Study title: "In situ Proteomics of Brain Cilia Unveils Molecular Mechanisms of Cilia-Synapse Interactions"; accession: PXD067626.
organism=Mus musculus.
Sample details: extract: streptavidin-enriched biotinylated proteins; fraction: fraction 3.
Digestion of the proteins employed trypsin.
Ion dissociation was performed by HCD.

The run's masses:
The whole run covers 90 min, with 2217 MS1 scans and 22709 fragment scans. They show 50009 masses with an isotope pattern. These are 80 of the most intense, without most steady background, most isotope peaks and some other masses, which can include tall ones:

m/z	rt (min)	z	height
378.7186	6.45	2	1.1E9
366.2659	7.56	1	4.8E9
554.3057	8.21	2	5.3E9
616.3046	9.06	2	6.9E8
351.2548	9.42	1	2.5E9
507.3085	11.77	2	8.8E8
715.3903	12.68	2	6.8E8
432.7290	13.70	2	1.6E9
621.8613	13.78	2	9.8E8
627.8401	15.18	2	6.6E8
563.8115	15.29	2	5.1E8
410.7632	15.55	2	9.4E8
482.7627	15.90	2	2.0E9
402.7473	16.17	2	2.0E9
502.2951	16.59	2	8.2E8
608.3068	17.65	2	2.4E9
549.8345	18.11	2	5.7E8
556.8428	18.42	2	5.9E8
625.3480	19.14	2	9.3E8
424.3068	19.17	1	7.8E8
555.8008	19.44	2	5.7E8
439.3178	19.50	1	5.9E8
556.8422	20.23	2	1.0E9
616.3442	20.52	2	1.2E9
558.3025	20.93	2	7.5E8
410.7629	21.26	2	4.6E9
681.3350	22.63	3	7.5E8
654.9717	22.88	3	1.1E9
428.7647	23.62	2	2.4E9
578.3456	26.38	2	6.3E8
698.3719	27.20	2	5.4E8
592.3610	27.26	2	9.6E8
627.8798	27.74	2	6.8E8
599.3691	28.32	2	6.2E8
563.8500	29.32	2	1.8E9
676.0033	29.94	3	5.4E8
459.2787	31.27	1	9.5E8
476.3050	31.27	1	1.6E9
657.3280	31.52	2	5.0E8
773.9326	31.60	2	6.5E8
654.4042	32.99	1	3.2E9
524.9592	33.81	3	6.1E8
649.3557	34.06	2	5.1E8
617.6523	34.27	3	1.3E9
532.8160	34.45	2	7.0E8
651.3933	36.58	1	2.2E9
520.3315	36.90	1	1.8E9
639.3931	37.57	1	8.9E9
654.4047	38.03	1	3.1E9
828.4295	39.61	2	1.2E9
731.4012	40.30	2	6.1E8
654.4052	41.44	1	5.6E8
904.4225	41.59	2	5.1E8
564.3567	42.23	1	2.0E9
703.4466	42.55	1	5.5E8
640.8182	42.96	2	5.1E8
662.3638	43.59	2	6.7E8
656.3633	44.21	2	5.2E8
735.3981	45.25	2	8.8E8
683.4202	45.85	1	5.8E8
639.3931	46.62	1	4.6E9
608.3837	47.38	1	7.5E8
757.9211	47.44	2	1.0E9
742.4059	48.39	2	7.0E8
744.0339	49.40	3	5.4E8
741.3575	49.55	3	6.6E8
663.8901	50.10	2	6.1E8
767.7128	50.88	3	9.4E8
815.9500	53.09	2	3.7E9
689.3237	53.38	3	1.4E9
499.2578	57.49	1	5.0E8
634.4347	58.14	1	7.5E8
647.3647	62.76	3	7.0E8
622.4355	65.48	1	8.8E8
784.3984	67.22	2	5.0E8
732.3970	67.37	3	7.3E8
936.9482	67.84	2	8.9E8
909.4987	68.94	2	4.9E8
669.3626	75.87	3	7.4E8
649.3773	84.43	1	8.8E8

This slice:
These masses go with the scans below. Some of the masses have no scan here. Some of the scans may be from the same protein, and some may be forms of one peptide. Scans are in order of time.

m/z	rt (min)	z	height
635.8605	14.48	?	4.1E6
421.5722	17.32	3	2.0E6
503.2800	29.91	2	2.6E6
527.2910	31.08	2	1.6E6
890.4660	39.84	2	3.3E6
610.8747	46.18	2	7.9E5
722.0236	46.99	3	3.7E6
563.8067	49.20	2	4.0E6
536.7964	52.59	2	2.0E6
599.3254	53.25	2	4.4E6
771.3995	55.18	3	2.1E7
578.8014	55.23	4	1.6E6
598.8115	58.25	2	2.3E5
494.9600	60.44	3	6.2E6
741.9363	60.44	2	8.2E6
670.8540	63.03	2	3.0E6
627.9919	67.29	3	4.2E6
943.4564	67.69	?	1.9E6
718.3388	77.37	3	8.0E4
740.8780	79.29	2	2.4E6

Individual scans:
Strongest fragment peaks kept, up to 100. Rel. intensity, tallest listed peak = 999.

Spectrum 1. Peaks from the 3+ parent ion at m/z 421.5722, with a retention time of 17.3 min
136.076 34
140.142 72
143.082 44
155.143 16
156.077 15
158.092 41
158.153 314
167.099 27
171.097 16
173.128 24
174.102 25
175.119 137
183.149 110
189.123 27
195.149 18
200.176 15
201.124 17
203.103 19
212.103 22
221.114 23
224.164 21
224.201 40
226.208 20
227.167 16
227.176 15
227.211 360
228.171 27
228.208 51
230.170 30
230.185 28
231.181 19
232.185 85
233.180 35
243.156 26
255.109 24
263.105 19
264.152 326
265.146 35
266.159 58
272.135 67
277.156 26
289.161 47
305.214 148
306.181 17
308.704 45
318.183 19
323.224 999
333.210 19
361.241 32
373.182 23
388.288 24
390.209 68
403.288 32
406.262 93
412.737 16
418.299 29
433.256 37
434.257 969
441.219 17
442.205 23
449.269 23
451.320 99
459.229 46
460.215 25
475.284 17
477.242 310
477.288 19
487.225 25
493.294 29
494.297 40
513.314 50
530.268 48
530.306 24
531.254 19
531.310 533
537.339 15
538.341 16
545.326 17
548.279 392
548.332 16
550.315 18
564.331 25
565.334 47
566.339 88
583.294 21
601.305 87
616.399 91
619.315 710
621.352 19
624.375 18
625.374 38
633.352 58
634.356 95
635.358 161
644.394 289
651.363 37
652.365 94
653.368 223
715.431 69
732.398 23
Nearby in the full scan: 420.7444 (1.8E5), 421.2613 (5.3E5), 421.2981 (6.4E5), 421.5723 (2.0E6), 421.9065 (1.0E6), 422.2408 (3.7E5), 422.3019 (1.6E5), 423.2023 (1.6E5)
Ion assignments:
mz,ion
175.119,y1 +R
289.161,y2 +N
390.209,y3 +T
477.242,y4 +S
548.279,y5 +A
619.315,y6 +A
732.398,y7 +I
277.156,y8^3 +P
434.257,b1 +(+304.21)-E
531.310,b2 +P
644.394,b3 +I
715.431,b4 +A
158.092,y1-17
272.135,y2-17
373.182,y3-17
459.229,y4-18
460.215,y4-17
530.268,y5-18
531.254,y5-17
601.305,y6-18
406.262,a1
616.399,a3
143.082,int. AA
305.214,whole tag
Candidate: (+304.21)-EPIAASTNR (0.99)
Protein: Spectrin alpha chain, non-erythrocytic 1 (Sptan1, P16546)

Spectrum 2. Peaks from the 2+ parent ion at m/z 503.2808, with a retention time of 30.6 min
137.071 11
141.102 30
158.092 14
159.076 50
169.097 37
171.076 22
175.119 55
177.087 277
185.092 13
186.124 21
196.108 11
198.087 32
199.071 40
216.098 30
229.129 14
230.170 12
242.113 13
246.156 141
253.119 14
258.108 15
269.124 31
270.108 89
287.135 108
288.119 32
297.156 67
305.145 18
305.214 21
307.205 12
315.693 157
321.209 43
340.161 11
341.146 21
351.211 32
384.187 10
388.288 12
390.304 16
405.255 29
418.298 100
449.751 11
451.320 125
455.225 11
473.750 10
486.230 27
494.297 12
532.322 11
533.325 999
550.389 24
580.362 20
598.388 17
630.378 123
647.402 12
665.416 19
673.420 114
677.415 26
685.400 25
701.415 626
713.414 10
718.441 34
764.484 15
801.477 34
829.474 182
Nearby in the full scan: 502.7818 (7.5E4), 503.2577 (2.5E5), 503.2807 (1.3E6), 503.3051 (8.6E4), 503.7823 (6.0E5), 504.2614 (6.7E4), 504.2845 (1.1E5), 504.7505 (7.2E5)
Ion assignments:
mz,ion
177.087,y2 +SA
305.145,y3 +Q
418.298,b1 +(+304.21)-L
533.325,b2 +D
630.378,b3 +P
701.415,b4 +A
829.474,b5 +Q
159.076,y2-18
287.135,y3-18
288.119,y3-17
455.225,y5-18
390.304,a1
673.420,a4
801.477,a5
141.102,int. PA-28
169.097,int. PA
198.087,int. QS-18
216.098,int. QS
297.156,int. PAQ
384.187,int. PAQS
305.214,whole tag
Candidate: (+304.21)-LDPAQSA (0.95)
Protein: Spectrin alpha chain, non-erythrocytic 1 (Sptan1, P16546)

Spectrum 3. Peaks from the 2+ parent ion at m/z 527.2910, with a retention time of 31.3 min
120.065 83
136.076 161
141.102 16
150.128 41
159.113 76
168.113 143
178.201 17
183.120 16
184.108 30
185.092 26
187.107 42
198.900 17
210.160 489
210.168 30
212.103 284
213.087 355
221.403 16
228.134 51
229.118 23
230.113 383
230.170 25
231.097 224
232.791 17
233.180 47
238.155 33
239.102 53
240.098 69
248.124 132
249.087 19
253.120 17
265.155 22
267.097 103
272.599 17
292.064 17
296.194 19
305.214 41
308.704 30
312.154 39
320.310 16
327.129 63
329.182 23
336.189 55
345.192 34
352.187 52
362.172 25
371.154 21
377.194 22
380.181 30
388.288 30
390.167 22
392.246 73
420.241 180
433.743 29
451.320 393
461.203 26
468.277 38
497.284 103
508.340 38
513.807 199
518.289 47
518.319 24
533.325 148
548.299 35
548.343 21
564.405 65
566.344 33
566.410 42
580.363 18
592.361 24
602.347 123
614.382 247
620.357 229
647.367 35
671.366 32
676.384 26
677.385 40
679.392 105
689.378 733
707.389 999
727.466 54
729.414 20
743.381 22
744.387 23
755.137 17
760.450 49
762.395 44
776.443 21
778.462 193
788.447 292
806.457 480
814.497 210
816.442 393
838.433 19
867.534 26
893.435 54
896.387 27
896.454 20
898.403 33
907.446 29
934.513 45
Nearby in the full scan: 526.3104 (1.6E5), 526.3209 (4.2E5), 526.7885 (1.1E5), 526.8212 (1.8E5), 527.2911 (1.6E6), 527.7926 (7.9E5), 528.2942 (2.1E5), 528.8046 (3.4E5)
Ion assignments:
mz,ion
120.065,y1 +T
248.124,y2 +Q
420.241,b1 +(+304.21)-D
533.325,b2 +L
620.357,b3 +S
707.389,b4 +S
806.457,b5 +V
934.513,b6 +Q
230.113,y2-18
231.097,y2-17
329.182,y3-18
602.347,b3-18
689.378,b4-18
788.447,b5-18
392.246,a1
592.361,a3
679.392,a4
778.462,a5
518.289,parent-18^2
159.113,int. SV-28
187.107,int. SV
228.134,int. VQ
305.214,whole tag
Candidate: (+304.21)-DLSSVQT (0.98)
Protein: Spectrin alpha chain, non-erythrocytic 1 (Sptan1, P16546)

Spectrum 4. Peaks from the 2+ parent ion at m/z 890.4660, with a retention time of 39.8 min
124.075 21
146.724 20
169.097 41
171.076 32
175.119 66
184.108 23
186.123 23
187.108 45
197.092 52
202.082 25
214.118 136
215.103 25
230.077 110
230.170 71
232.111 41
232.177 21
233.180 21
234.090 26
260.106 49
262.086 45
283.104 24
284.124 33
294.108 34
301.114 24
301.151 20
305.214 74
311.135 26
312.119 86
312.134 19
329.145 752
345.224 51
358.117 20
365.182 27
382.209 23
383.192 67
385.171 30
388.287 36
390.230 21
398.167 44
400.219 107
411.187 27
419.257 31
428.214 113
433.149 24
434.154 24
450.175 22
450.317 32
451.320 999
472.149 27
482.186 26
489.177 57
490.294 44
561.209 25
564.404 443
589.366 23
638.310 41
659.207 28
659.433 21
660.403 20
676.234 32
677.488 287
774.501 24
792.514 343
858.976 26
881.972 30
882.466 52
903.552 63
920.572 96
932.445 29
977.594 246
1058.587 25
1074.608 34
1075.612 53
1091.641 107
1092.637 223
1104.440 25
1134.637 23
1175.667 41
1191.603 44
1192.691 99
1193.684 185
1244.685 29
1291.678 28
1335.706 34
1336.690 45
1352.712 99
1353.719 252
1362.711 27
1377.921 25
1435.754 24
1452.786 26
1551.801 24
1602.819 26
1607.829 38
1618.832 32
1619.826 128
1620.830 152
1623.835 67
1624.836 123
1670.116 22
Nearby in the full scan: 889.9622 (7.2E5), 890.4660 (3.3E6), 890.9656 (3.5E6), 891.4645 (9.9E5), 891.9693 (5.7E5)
Ion assignments:
mz,ion
451.320,y1 +K(+304.21)
564.404,y2 +I
677.488,y3 +L
792.514,y4 +D
920.572,y5 +Q
977.594,y6 +G
1091.641,y7 +N
1192.691,y8 +T
1352.712,y9 +C(+57.02)
214.118,b2 +VN
329.145,b3 +D
428.214,b4 +V
774.501,y4-18
903.552,y5-17
1074.608,y7-17
1175.667,y8-17
197.092,b2-17
311.135,b3-18
312.119,b3-17
411.187,b4-17
186.123,a2
301.151,a3
400.219,a4
187.108,int. DV-28
202.082,int. ND-28
215.103,int. DV
230.077,int. ND
232.111,int. VC(+57.02)-28
234.090,int. C(+57.02)T-28
260.106,int. VC(+57.02)
262.086,int. C(+57.02)T
301.114,int. GQD
433.149,int. C(+57.02)TNG
489.177,int. NDVC(+57.02)
305.214,whole tag
Candidate: VNDVC(+57.02)TNGQDLIK(+304.21) (0.99)
Protein: Spectrin alpha chain, non-erythrocytic 1 (Sptan1, P16546)

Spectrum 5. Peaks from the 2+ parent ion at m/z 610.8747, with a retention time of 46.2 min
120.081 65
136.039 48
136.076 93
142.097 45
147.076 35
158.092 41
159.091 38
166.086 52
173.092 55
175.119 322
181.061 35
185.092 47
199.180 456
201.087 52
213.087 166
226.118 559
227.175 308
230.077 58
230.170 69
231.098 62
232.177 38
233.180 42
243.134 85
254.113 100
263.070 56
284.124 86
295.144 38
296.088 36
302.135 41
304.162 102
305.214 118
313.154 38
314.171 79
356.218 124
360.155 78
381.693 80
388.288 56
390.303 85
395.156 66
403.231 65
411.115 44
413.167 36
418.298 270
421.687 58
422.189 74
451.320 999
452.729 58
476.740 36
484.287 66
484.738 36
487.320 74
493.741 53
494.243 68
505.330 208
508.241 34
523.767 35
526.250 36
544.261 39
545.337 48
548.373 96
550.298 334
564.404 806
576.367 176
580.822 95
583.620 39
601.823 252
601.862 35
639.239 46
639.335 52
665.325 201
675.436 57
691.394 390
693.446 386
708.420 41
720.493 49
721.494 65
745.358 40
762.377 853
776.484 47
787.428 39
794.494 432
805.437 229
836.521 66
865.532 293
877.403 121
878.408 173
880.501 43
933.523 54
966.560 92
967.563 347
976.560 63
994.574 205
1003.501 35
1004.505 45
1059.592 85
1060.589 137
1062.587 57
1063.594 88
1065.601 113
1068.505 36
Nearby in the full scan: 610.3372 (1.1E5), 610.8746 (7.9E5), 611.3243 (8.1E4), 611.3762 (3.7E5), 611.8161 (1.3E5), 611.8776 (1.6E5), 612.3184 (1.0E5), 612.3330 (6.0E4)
Ion assignments:
mz,ion
451.320,y1 +K(+304.21)
564.404,y2 +L
693.446,y3 +E
794.494,y4 +T
865.532,y5 +A
994.574,y6 +E
227.175,b2 +LL
356.218,b3 +E
675.436,y3-18
776.484,y4-18
976.560,y6-18
639.335,b6-18
199.180,a2
284.124,int. EAT-18
302.135,int. EAT
314.171,int. LEA
305.214,whole tag
Candidate: LLEATELK(+304.21) (0.99)
Protein: Spectrin alpha chain, non-erythrocytic 1 (Sptan1, P16546)

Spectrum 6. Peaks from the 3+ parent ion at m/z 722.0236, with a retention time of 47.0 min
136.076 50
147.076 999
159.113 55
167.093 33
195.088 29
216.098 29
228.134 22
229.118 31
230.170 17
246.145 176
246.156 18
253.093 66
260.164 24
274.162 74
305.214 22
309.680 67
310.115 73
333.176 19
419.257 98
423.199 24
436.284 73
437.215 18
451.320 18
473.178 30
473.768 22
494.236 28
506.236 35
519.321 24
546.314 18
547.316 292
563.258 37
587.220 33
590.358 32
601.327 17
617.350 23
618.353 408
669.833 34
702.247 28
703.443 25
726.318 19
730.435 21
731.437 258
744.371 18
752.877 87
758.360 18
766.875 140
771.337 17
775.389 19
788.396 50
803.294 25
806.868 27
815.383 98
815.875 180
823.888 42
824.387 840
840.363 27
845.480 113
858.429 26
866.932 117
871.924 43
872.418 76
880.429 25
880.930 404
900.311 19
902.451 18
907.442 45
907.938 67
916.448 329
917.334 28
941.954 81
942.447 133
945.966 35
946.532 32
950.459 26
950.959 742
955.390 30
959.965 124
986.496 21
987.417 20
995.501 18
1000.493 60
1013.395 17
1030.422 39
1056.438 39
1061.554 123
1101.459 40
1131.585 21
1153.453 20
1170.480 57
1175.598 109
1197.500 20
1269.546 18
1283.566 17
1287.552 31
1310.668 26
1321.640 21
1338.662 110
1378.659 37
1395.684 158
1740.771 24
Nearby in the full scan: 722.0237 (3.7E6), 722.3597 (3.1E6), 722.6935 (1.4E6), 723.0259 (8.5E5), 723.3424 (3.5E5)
Ion assignments:
mz,ion
147.076,y1 +Q
246.145,y2 +V
333.176,y3 +S
419.257,b1 +(+304.21)-N
547.316,b2 +Q
618.353,b3 +A
731.437,b4 +L
845.480,b5 +N
946.532,b6 +T
1061.554,b7 +D
1175.598,b8 +N
1338.662,b9 +Y
1395.684,b10 +G
766.875,b11^2 +H
824.387,b12^2 +D
880.930,b13^2 +L
916.448,b14^2 +A
959.965,b15^2 +S
228.134,y2-18
229.118,y2-17
601.327,b3-17
1321.640,b9-17
1378.659,b10-17
758.360,b11-17^2
815.383,b12-18^2
815.875,b12-17^2
871.924,b13-18^2
872.418,b13-17^2
907.442,b14-18^2
907.938,b14-17^2
950.959,b15-18^2
1000.493,b16-18^2
519.321,a2
590.358,a3
703.443,a4
1310.668,a9
167.093,int. GH-28
195.088,int. GH
216.098,int. NT
253.093,int. HD
310.115,int. GHD
423.199,int. GHDL
437.215,int. HDLA
473.178,int. YGHD
136.076,imm Y
305.214,whole tag
Candidate: (+304.21)-NQALNTDNYGHDLASVQ (0.99)
Protein: Spectrin alpha chain, non-erythrocytic 1 (Sptan1, P16546)

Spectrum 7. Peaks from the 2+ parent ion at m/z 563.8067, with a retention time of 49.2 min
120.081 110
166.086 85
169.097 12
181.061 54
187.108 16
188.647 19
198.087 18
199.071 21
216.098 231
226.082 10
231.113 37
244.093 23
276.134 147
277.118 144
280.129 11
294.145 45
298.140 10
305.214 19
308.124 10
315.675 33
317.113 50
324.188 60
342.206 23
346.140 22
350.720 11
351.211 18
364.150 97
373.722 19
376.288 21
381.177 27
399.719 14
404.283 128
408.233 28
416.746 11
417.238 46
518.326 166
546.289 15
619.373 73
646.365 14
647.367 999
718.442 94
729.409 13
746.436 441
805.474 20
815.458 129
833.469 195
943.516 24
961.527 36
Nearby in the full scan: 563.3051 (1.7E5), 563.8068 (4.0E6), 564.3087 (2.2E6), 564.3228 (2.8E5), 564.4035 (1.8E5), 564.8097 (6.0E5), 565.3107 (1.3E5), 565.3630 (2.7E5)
Ion assignments:
mz,ion
166.086,y1 +F
294.145,y2 +Q
381.177,y3 +S
404.283,b1 +(+304.21)-V
518.326,b2 +N
647.367,b3 +E
746.436,b4 +V
833.469,b5 +S
961.527,b6 +Q
276.134,y2-18
277.118,y2-17
364.150,y3-17
729.409,b4-17
815.458,b5-18
943.516,b6-18
376.288,a1
619.373,a3
718.442,a4
805.474,a5
169.097,int. VS-18
187.108,int. VS
198.087,int. SQ-18
216.098,int. SQ
226.082,int. NE-18
244.093,int. NE
120.081,imm F
305.214,whole tag
Candidate: (+304.21)-VNEVSQF (0.99)
Protein: Spectrin alpha chain, non-erythrocytic 1 (Sptan1, P16546)

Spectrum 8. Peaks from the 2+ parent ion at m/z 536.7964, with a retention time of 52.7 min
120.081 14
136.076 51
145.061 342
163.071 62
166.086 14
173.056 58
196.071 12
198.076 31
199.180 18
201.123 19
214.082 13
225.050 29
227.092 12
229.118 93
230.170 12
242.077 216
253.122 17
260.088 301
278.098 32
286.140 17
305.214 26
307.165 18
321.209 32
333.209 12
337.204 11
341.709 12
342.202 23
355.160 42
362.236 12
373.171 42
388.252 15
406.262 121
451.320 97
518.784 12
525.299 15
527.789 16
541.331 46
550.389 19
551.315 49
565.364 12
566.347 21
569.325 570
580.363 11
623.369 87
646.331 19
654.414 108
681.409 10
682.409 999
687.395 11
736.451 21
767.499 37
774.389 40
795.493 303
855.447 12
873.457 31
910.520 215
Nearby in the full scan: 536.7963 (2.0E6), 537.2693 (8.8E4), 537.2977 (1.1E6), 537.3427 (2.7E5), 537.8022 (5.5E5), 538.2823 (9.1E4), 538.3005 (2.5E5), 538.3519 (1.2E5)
Ion assignments:
mz,ion
163.071,y2 +GS
278.098,y3 +D
406.262,b1 +(+304.21)-T
569.325,b2 +Y
682.409,b3 +L
795.493,b4 +L
910.520,b5 +D
145.061,y2-18
260.088,y3-18
373.171,y4-18
551.315,b2-18
541.331,a2
654.414,a3
767.499,a4
527.789,parent-18^2
173.056,int. DG
201.123,int. LD-28
229.118,int. LD
286.140,int. LDG
342.202,int. LLD
136.076,imm Y
305.214,whole tag
Candidate: (+304.21)-TYLLDGS (0.95)
Protein: Spectrin alpha chain, non-erythrocytic 1 (Sptan1, P16546)

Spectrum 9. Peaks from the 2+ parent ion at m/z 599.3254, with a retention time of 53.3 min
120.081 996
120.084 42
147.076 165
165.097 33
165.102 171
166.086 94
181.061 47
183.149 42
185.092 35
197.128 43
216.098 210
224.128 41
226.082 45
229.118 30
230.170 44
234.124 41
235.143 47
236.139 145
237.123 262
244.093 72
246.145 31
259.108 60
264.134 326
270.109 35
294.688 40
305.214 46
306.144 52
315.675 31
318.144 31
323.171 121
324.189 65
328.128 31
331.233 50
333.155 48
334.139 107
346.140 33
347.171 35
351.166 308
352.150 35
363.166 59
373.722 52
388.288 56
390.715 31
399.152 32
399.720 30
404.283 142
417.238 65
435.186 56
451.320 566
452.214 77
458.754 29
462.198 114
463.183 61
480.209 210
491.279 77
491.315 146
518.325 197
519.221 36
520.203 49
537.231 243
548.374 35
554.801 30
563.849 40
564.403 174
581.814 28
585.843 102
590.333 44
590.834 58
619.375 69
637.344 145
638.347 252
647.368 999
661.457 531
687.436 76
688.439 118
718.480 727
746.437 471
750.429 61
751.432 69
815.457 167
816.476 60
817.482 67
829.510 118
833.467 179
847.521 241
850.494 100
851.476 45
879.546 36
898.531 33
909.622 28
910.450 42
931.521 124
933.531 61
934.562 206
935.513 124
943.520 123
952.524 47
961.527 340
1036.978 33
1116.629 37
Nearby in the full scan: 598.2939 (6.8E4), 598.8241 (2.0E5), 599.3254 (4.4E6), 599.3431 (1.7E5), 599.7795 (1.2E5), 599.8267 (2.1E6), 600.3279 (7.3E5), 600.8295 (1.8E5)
Relative to scan 7, the neutral mass is about 71.04 Da heavier. The peaks in common include that scan's b1, b2, b3, b4, b5 and b6. Moved by the same mass: that scan's y1 to 237.123 (y2 here), y3 to 452.214 (y4 here).
Ion assignments:
mz,ion
237.123,y2 +FA
452.214,y4 +SQ
404.283,b1 +(+304.21)-V
518.325,b2 +N
647.368,b3 +E
746.437,b4 +V
833.467,b5 +S
961.527,b6 +Q
347.171,y3-18
435.186,y4-17
815.457,b5-18
943.520,b6-18
619.375,a3
933.531,a6
363.166,int. SQF
120.081,imm F
305.214,whole tag
Candidate: (+304.21)-VNEVSQFA (0.98)
Protein: Spectrin alpha chain, non-erythrocytic 1 (Sptan1, P16546)

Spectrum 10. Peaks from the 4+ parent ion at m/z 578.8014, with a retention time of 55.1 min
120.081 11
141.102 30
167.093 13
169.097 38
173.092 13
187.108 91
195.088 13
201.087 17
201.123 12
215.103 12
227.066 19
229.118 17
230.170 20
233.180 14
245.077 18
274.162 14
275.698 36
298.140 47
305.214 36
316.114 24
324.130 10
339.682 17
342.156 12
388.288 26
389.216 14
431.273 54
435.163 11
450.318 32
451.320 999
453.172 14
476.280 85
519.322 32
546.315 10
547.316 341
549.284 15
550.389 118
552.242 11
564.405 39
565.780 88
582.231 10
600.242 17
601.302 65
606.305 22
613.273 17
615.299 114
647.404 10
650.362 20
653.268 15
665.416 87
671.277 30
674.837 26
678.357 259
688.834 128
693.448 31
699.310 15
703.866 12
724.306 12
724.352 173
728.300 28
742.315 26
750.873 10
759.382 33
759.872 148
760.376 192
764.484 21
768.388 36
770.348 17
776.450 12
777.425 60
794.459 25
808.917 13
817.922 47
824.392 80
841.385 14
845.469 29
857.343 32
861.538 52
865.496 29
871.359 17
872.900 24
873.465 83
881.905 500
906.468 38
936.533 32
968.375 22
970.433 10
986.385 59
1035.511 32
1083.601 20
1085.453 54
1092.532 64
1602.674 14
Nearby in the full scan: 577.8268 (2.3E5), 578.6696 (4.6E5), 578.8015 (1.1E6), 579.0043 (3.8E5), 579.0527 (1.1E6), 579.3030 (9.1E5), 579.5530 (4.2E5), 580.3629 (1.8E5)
Ion assignments:
mz,ion
451.320,y1 +K(+304.21)
550.389,y2 +V
275.698,y2^2
665.416,y3 +D
794.459,y4 +E
865.496,y5 +A
936.533,y6 +A
1083.601,y7 +F
703.866,y10^2 +EGH
768.388,y11^2 +E
817.922,y12^2 +V
476.280,b2 +(+304.21)-GN
547.316,b3 +A
678.357,b4 +M
777.425,b5 +V
906.468,b6 +E
1035.511,b7 +E
1092.532,b8 +G
615.299,b9^2 +H
688.834,b10^2 +F
724.352,b11^2 +A
759.872,b12^2 +A
824.392,b13^2 +E
881.905,b14^2 +D
647.404,y3-18
776.450,y4-18
389.216,y4-17^2
759.382,y11-18^2
808.917,y12-18^2
872.900,b14-18^2
519.322,a3
650.362,a4
167.093,int. GH-28
173.092,int. AE-28
187.108,int. DV-28
195.088,int. GH
201.087,int. AE
201.123,int. VE-28
215.103,int. DV
227.066,int. ED-18
229.118,int. VE
245.077,int. ED
316.114,int. EEG
324.130,int. EGH
342.156,int. GHF
453.172,int. EEGH
120.081,imm F
305.214,whole tag
760.376,b12^2 M+1
Candidate: (+304.21)-GNAMVEEGHFAAEDVK(+304.21) (0.99)
Protein: Spectrin alpha chain, non-erythrocytic 1 (Sptan1, P16546)

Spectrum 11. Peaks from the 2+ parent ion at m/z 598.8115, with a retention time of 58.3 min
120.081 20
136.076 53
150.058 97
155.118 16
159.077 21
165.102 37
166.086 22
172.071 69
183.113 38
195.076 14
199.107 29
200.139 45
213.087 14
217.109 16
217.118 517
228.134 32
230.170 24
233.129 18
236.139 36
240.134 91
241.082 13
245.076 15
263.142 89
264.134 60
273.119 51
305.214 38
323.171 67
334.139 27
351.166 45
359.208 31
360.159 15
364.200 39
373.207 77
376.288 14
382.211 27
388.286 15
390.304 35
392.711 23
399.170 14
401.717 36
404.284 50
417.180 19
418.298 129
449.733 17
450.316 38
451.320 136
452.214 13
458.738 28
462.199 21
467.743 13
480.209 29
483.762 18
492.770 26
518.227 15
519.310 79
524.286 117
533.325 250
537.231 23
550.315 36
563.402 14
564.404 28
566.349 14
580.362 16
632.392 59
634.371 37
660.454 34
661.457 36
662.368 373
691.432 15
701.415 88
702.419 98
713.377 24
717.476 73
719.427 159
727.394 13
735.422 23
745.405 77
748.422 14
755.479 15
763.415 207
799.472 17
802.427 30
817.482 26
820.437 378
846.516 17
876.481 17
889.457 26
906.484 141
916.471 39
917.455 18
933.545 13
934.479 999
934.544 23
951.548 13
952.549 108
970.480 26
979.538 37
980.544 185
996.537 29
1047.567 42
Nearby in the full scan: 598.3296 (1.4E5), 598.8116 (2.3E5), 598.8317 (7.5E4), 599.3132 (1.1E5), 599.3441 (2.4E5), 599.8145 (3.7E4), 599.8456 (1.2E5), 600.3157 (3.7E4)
Ion assignments:
mz,ion
150.058,y1 +M
263.142,y2 +L
418.298,b1 +(+304.21)-L
533.325,b2 +D
662.368,b3 +E
763.415,b4 +T
820.437,b5 +G
934.479,b6 +N
1047.567,b7 +L
360.159,y3-17
417.180,y4-17
518.227,y5-17
745.405,b4-18
802.427,b5-18
916.471,b6-18
917.455,b6-17
390.304,a1
634.371,a3
735.422,a4
906.484,a6
159.077,int. TG
172.071,int. GN
200.139,int. NL-28
228.134,int. NL
245.076,int. DE
273.119,int. TGN
305.214,whole tag
Candidate: (+304.21)-LDETGNLM (0.99)
Protein: Spectrin alpha chain, non-erythrocytic 1 (Sptan1, P16546)

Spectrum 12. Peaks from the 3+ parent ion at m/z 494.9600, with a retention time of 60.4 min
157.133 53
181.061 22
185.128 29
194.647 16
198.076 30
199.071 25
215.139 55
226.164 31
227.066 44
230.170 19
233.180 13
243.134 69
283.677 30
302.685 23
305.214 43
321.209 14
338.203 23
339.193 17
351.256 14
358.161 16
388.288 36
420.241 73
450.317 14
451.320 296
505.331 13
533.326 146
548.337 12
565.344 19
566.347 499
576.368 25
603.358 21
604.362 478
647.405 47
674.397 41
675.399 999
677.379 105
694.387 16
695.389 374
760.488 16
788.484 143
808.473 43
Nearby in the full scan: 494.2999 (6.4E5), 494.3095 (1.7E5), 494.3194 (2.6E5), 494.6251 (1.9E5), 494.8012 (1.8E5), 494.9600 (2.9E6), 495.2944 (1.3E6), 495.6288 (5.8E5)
Ion assignments:
mz,ion
451.320,y1 +K(+304.21)
226.164,y1^2
566.347,y2 +D
283.677,y2^2
695.389,y3 +E
808.473,y4 +L
420.241,b1 +(+304.21)-D
533.326,b2 +L
604.362,b3 +A
675.399,b4 +A
788.484,b5 +L
548.337,y2-18
677.379,y3-18
339.193,y3-18^2
505.331,a2
576.368,a3
647.405,a4
760.488,a5
157.133,int. LA-28
185.128,int. LA
215.139,int. LE-28
243.134,int. LE
358.161,int. LED
305.214,whole tag
Candidate: (+304.21)-DLAALEDK(+304.21) (0.99)
Protein: Spectrin alpha chain, non-erythrocytic 1 (Sptan1, P16546)

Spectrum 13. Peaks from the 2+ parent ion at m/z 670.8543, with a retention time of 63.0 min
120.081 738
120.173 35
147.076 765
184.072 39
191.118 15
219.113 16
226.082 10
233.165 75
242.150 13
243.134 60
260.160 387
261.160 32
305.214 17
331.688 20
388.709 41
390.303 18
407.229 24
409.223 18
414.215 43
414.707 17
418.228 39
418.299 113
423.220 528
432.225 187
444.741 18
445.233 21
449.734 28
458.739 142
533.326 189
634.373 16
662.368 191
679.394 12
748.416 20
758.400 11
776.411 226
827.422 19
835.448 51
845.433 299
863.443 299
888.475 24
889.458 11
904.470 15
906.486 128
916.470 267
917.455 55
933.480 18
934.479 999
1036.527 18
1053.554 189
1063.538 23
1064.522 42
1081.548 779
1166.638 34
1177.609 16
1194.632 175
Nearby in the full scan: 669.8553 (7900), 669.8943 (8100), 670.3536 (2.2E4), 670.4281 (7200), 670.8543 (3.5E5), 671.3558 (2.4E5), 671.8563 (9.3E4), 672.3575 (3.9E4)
Ion assignments:
mz,ion
147.076,y1 +Q
260.160,y2 +L
407.229,y3 +F
418.299,b1 +(+304.21)-L
533.326,b2 +D
662.368,b3 +E
776.411,b4 +N
863.443,b5 +S
934.479,b6 +A
1081.548,b7 +F
1194.632,b8 +L
242.150,y2-18
243.134,y2-17
758.400,b4-18
845.433,b5-18
916.470,b6-18
917.455,b6-17
1063.538,b7-18
1064.522,b7-17
1177.609,b8-17
390.303,a1
634.373,a3
748.416,a4
835.448,a5
906.486,a6
1053.554,a7
1166.638,a8
191.118,int. AF-28
219.113,int. AF
233.165,int. FL-28
261.160,int. FL
120.081,imm F
305.214,whole tag
Candidate: (+304.21)-LDENSAFLQ (0.99)
Protein: Spectrin alpha chain, non-erythrocytic 1 (Sptan1, P16546)

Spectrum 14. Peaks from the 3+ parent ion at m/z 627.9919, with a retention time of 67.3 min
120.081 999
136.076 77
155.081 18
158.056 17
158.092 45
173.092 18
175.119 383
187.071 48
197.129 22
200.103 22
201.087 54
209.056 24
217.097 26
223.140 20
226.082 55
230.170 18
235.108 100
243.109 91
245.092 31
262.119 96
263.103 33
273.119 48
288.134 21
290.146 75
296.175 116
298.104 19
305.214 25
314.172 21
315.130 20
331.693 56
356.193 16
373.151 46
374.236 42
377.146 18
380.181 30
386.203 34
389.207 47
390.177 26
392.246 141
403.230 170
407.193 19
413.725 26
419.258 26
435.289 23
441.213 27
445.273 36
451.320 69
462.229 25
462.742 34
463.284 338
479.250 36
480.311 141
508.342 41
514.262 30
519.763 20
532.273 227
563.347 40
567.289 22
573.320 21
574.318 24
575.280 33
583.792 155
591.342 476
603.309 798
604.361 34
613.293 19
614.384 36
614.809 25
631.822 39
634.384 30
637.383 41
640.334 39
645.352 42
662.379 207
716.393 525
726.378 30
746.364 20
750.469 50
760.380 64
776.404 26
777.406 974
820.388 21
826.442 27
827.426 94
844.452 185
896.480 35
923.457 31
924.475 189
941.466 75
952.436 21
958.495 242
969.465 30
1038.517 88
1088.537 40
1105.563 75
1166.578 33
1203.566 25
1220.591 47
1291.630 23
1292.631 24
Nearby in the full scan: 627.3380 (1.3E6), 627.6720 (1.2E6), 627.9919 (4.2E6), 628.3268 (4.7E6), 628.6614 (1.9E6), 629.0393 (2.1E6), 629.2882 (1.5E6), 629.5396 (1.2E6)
Ion assignments:
mz,ion
175.119,y1 +R
290.146,y2 +D
403.230,y3 +L
532.273,y4 +E
603.309,y5 +A
716.393,y6 +L
844.452,y7 +Q
958.495,y8 +N
1105.563,y9 +F
1220.591,y10 +D
1291.630,y11 +A
392.246,b1 +(+304.21)-S
463.284,b2 +A
591.342,b3 +Q
662.379,b4 +A
777.406,b5 +D
924.475,b6 +F
1038.517,b7 +N
1166.578,b8 +Q
158.092,y1-17
273.119,y2-17
386.203,y3-17
514.262,y4-18
826.442,y7-18
827.426,y7-17
413.725,y7-18^2
941.466,y8-17
1088.537,y9-17
1203.566,y10-17
445.273,b2-18
574.318,b3-17
645.352,b4-17
760.380,b5-17
435.289,a2
563.347,a3
634.384,a4
896.480,a6
173.092,int. AE-28
187.071,int. AD
200.103,int. AQ
201.087,int. AE
235.108,int. DF-28
243.109,int. NQ
262.119,int. FN
263.103,int. DF
314.172,int. LAE
315.130,int. QAD
356.193,int. NQL
377.146,int. DFN
390.177,int. FNQ
120.081,imm F
305.214,whole tag
1292.631,y11 M+1
Candidate: (+304.21)-SAQADFNQLAELDR (0.99)
Protein: Spectrin alpha chain, non-erythrocytic 1 (Sptan1, P16546)

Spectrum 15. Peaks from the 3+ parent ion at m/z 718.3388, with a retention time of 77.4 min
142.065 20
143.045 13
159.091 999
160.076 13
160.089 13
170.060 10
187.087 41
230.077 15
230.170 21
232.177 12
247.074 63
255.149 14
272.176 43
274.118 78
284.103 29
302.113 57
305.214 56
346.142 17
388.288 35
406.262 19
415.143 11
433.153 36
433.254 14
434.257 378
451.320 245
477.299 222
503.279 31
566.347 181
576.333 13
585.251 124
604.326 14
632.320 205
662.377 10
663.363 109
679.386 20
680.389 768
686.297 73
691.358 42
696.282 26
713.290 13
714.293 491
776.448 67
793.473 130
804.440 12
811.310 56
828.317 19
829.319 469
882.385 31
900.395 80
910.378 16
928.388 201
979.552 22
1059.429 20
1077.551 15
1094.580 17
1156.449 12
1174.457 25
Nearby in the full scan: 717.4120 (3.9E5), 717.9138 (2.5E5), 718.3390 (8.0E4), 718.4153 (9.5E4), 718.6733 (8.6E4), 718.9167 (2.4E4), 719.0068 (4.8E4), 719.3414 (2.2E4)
Ion assignments:
mz,ion
451.320,y1 +K(+304.21)
566.347,y2 +D
680.389,y3 +N
793.473,y4 +I
979.552,y5 +W
1094.580,y6 +D
434.257,b1 +(+304.21)-E
585.251,b2 +C(+47.98)
714.293,b3 +E
829.319,b4 +D
928.388,b5 +V
1059.429,b6 +M
1174.457,b7 +D
662.377,y3-18
663.363,y3-17
776.448,y4-17
1077.551,y6-17
696.282,b3-18
811.310,b4-18
910.378,b5-18
1156.449,b7-18
406.262,a1
686.297,a3
900.395,a5
230.077,int. ND
247.074,int. MD
274.118,int. DW-28
302.113,int. DW
346.142,int. DVM
433.153,int. MDW
159.091,imm W
305.214,whole tag
Candidate: (+304.21)-EC(+47.98)EDVMDWINDK(+304.21) (0.90)
Protein: Spectrin alpha chain, non-erythrocytic 1 (Sptan1, P16546)

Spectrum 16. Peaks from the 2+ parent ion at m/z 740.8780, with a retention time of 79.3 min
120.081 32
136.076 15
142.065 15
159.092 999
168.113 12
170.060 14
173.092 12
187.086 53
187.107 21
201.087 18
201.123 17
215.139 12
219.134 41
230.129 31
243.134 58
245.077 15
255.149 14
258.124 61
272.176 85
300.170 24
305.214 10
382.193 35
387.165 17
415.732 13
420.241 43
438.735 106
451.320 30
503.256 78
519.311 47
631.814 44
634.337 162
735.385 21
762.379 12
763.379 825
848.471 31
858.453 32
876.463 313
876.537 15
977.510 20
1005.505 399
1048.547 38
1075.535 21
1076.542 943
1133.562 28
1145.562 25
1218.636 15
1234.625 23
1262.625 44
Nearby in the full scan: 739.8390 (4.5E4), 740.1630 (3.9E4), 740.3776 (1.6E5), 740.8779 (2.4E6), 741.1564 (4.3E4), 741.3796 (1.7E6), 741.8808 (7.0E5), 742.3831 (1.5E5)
Ion assignments:
mz,ion
219.134,y2 +IS
420.241,b1 +(+304.21)-D
519.311,b2 +V
634.337,b3 +D
763.379,b4 +E
876.463,b5 +I
1005.505,b6 +E
1076.542,b7 +A
1262.625,b8 +W
201.123,y2-18
858.453,b5-18
735.385,a4
848.471,a5
977.510,a6
1048.547,a7
1234.625,a8
173.092,int. EA-28
201.087,int. EA
215.139,int. EI-28
230.129,int. AW-28
243.134,int. EI
245.077,int. DE
258.124,int. AW
272.176,int. WI-28
300.170,int. WI
387.165,int. EAW
159.092,imm W
305.214,whole tag
Candidate: (+304.21)-DVDEIEAWIS (0.99)
Protein: Spectrin alpha chain, non-erythrocytic 1 (Sptan1, P16546)

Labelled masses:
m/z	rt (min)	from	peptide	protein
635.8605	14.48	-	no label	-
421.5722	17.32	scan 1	(+304.21)-EPIAASTNR	Sptan1
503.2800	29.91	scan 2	(+304.21)-LDPAQSA	Sptan1
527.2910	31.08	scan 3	(+304.21)-DLSSVQT	Sptan1
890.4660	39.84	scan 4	VNDVC(+57.02)TNGQDLIK(+304.21)	Sptan1
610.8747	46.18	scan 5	LLEATELK(+304.21)	Sptan1
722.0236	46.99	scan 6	(+304.21)-NQALNTDNYGHDLASVQ	Sptan1
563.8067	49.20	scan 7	(+304.21)-VNEVSQF	Sptan1
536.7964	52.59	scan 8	(+304.21)-TYLLDGS	Sptan1
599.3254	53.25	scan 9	(+304.21)-VNEVSQFA	Sptan1
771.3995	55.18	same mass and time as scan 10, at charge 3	(+304.21)-GNAMVEEGHFAAEDVK(+304.21)	Sptan1
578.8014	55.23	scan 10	(+304.21)-GNAMVEEGHFAAEDVK(+304.21)	Sptan1
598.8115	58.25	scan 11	(+304.21)-LDETGNLM	Sptan1
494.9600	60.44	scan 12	(+304.21)-DLAALEDK(+304.21)	Sptan1
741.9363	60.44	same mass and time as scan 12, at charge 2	(+304.21)-DLAALEDK(+304.21)	Sptan1
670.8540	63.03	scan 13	(+304.21)-LDENSAFLQ	Sptan1
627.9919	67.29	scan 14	(+304.21)-SAQADFNQLAELDR	Sptan1
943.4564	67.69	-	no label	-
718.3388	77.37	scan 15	(+304.21)-EC(+47.98)EDVMDWINDK(+304.21)	Sptan1
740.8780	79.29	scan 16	(+304.21)-DVDEIEAWIS	Sptan1

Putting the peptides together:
- Scans 1, 2, 3, 4, 5, 6, 7, 8, 9, 10, 11, 12, 13, 14, 15 and 16: 16 peptides of Spectrin alpha chain, non-erythrocytic 1 (Sptan1, P16546). These scans cover residues 102-109, 157-168, 205-212, 303-310, 663-670, 804-812, 847-862, 1024-1030, 1253-1269, 1559-1568, 1926-1938, 1972-1980, 2007-2013, 2142-2155 and 2226-2232 of its 2472 residues.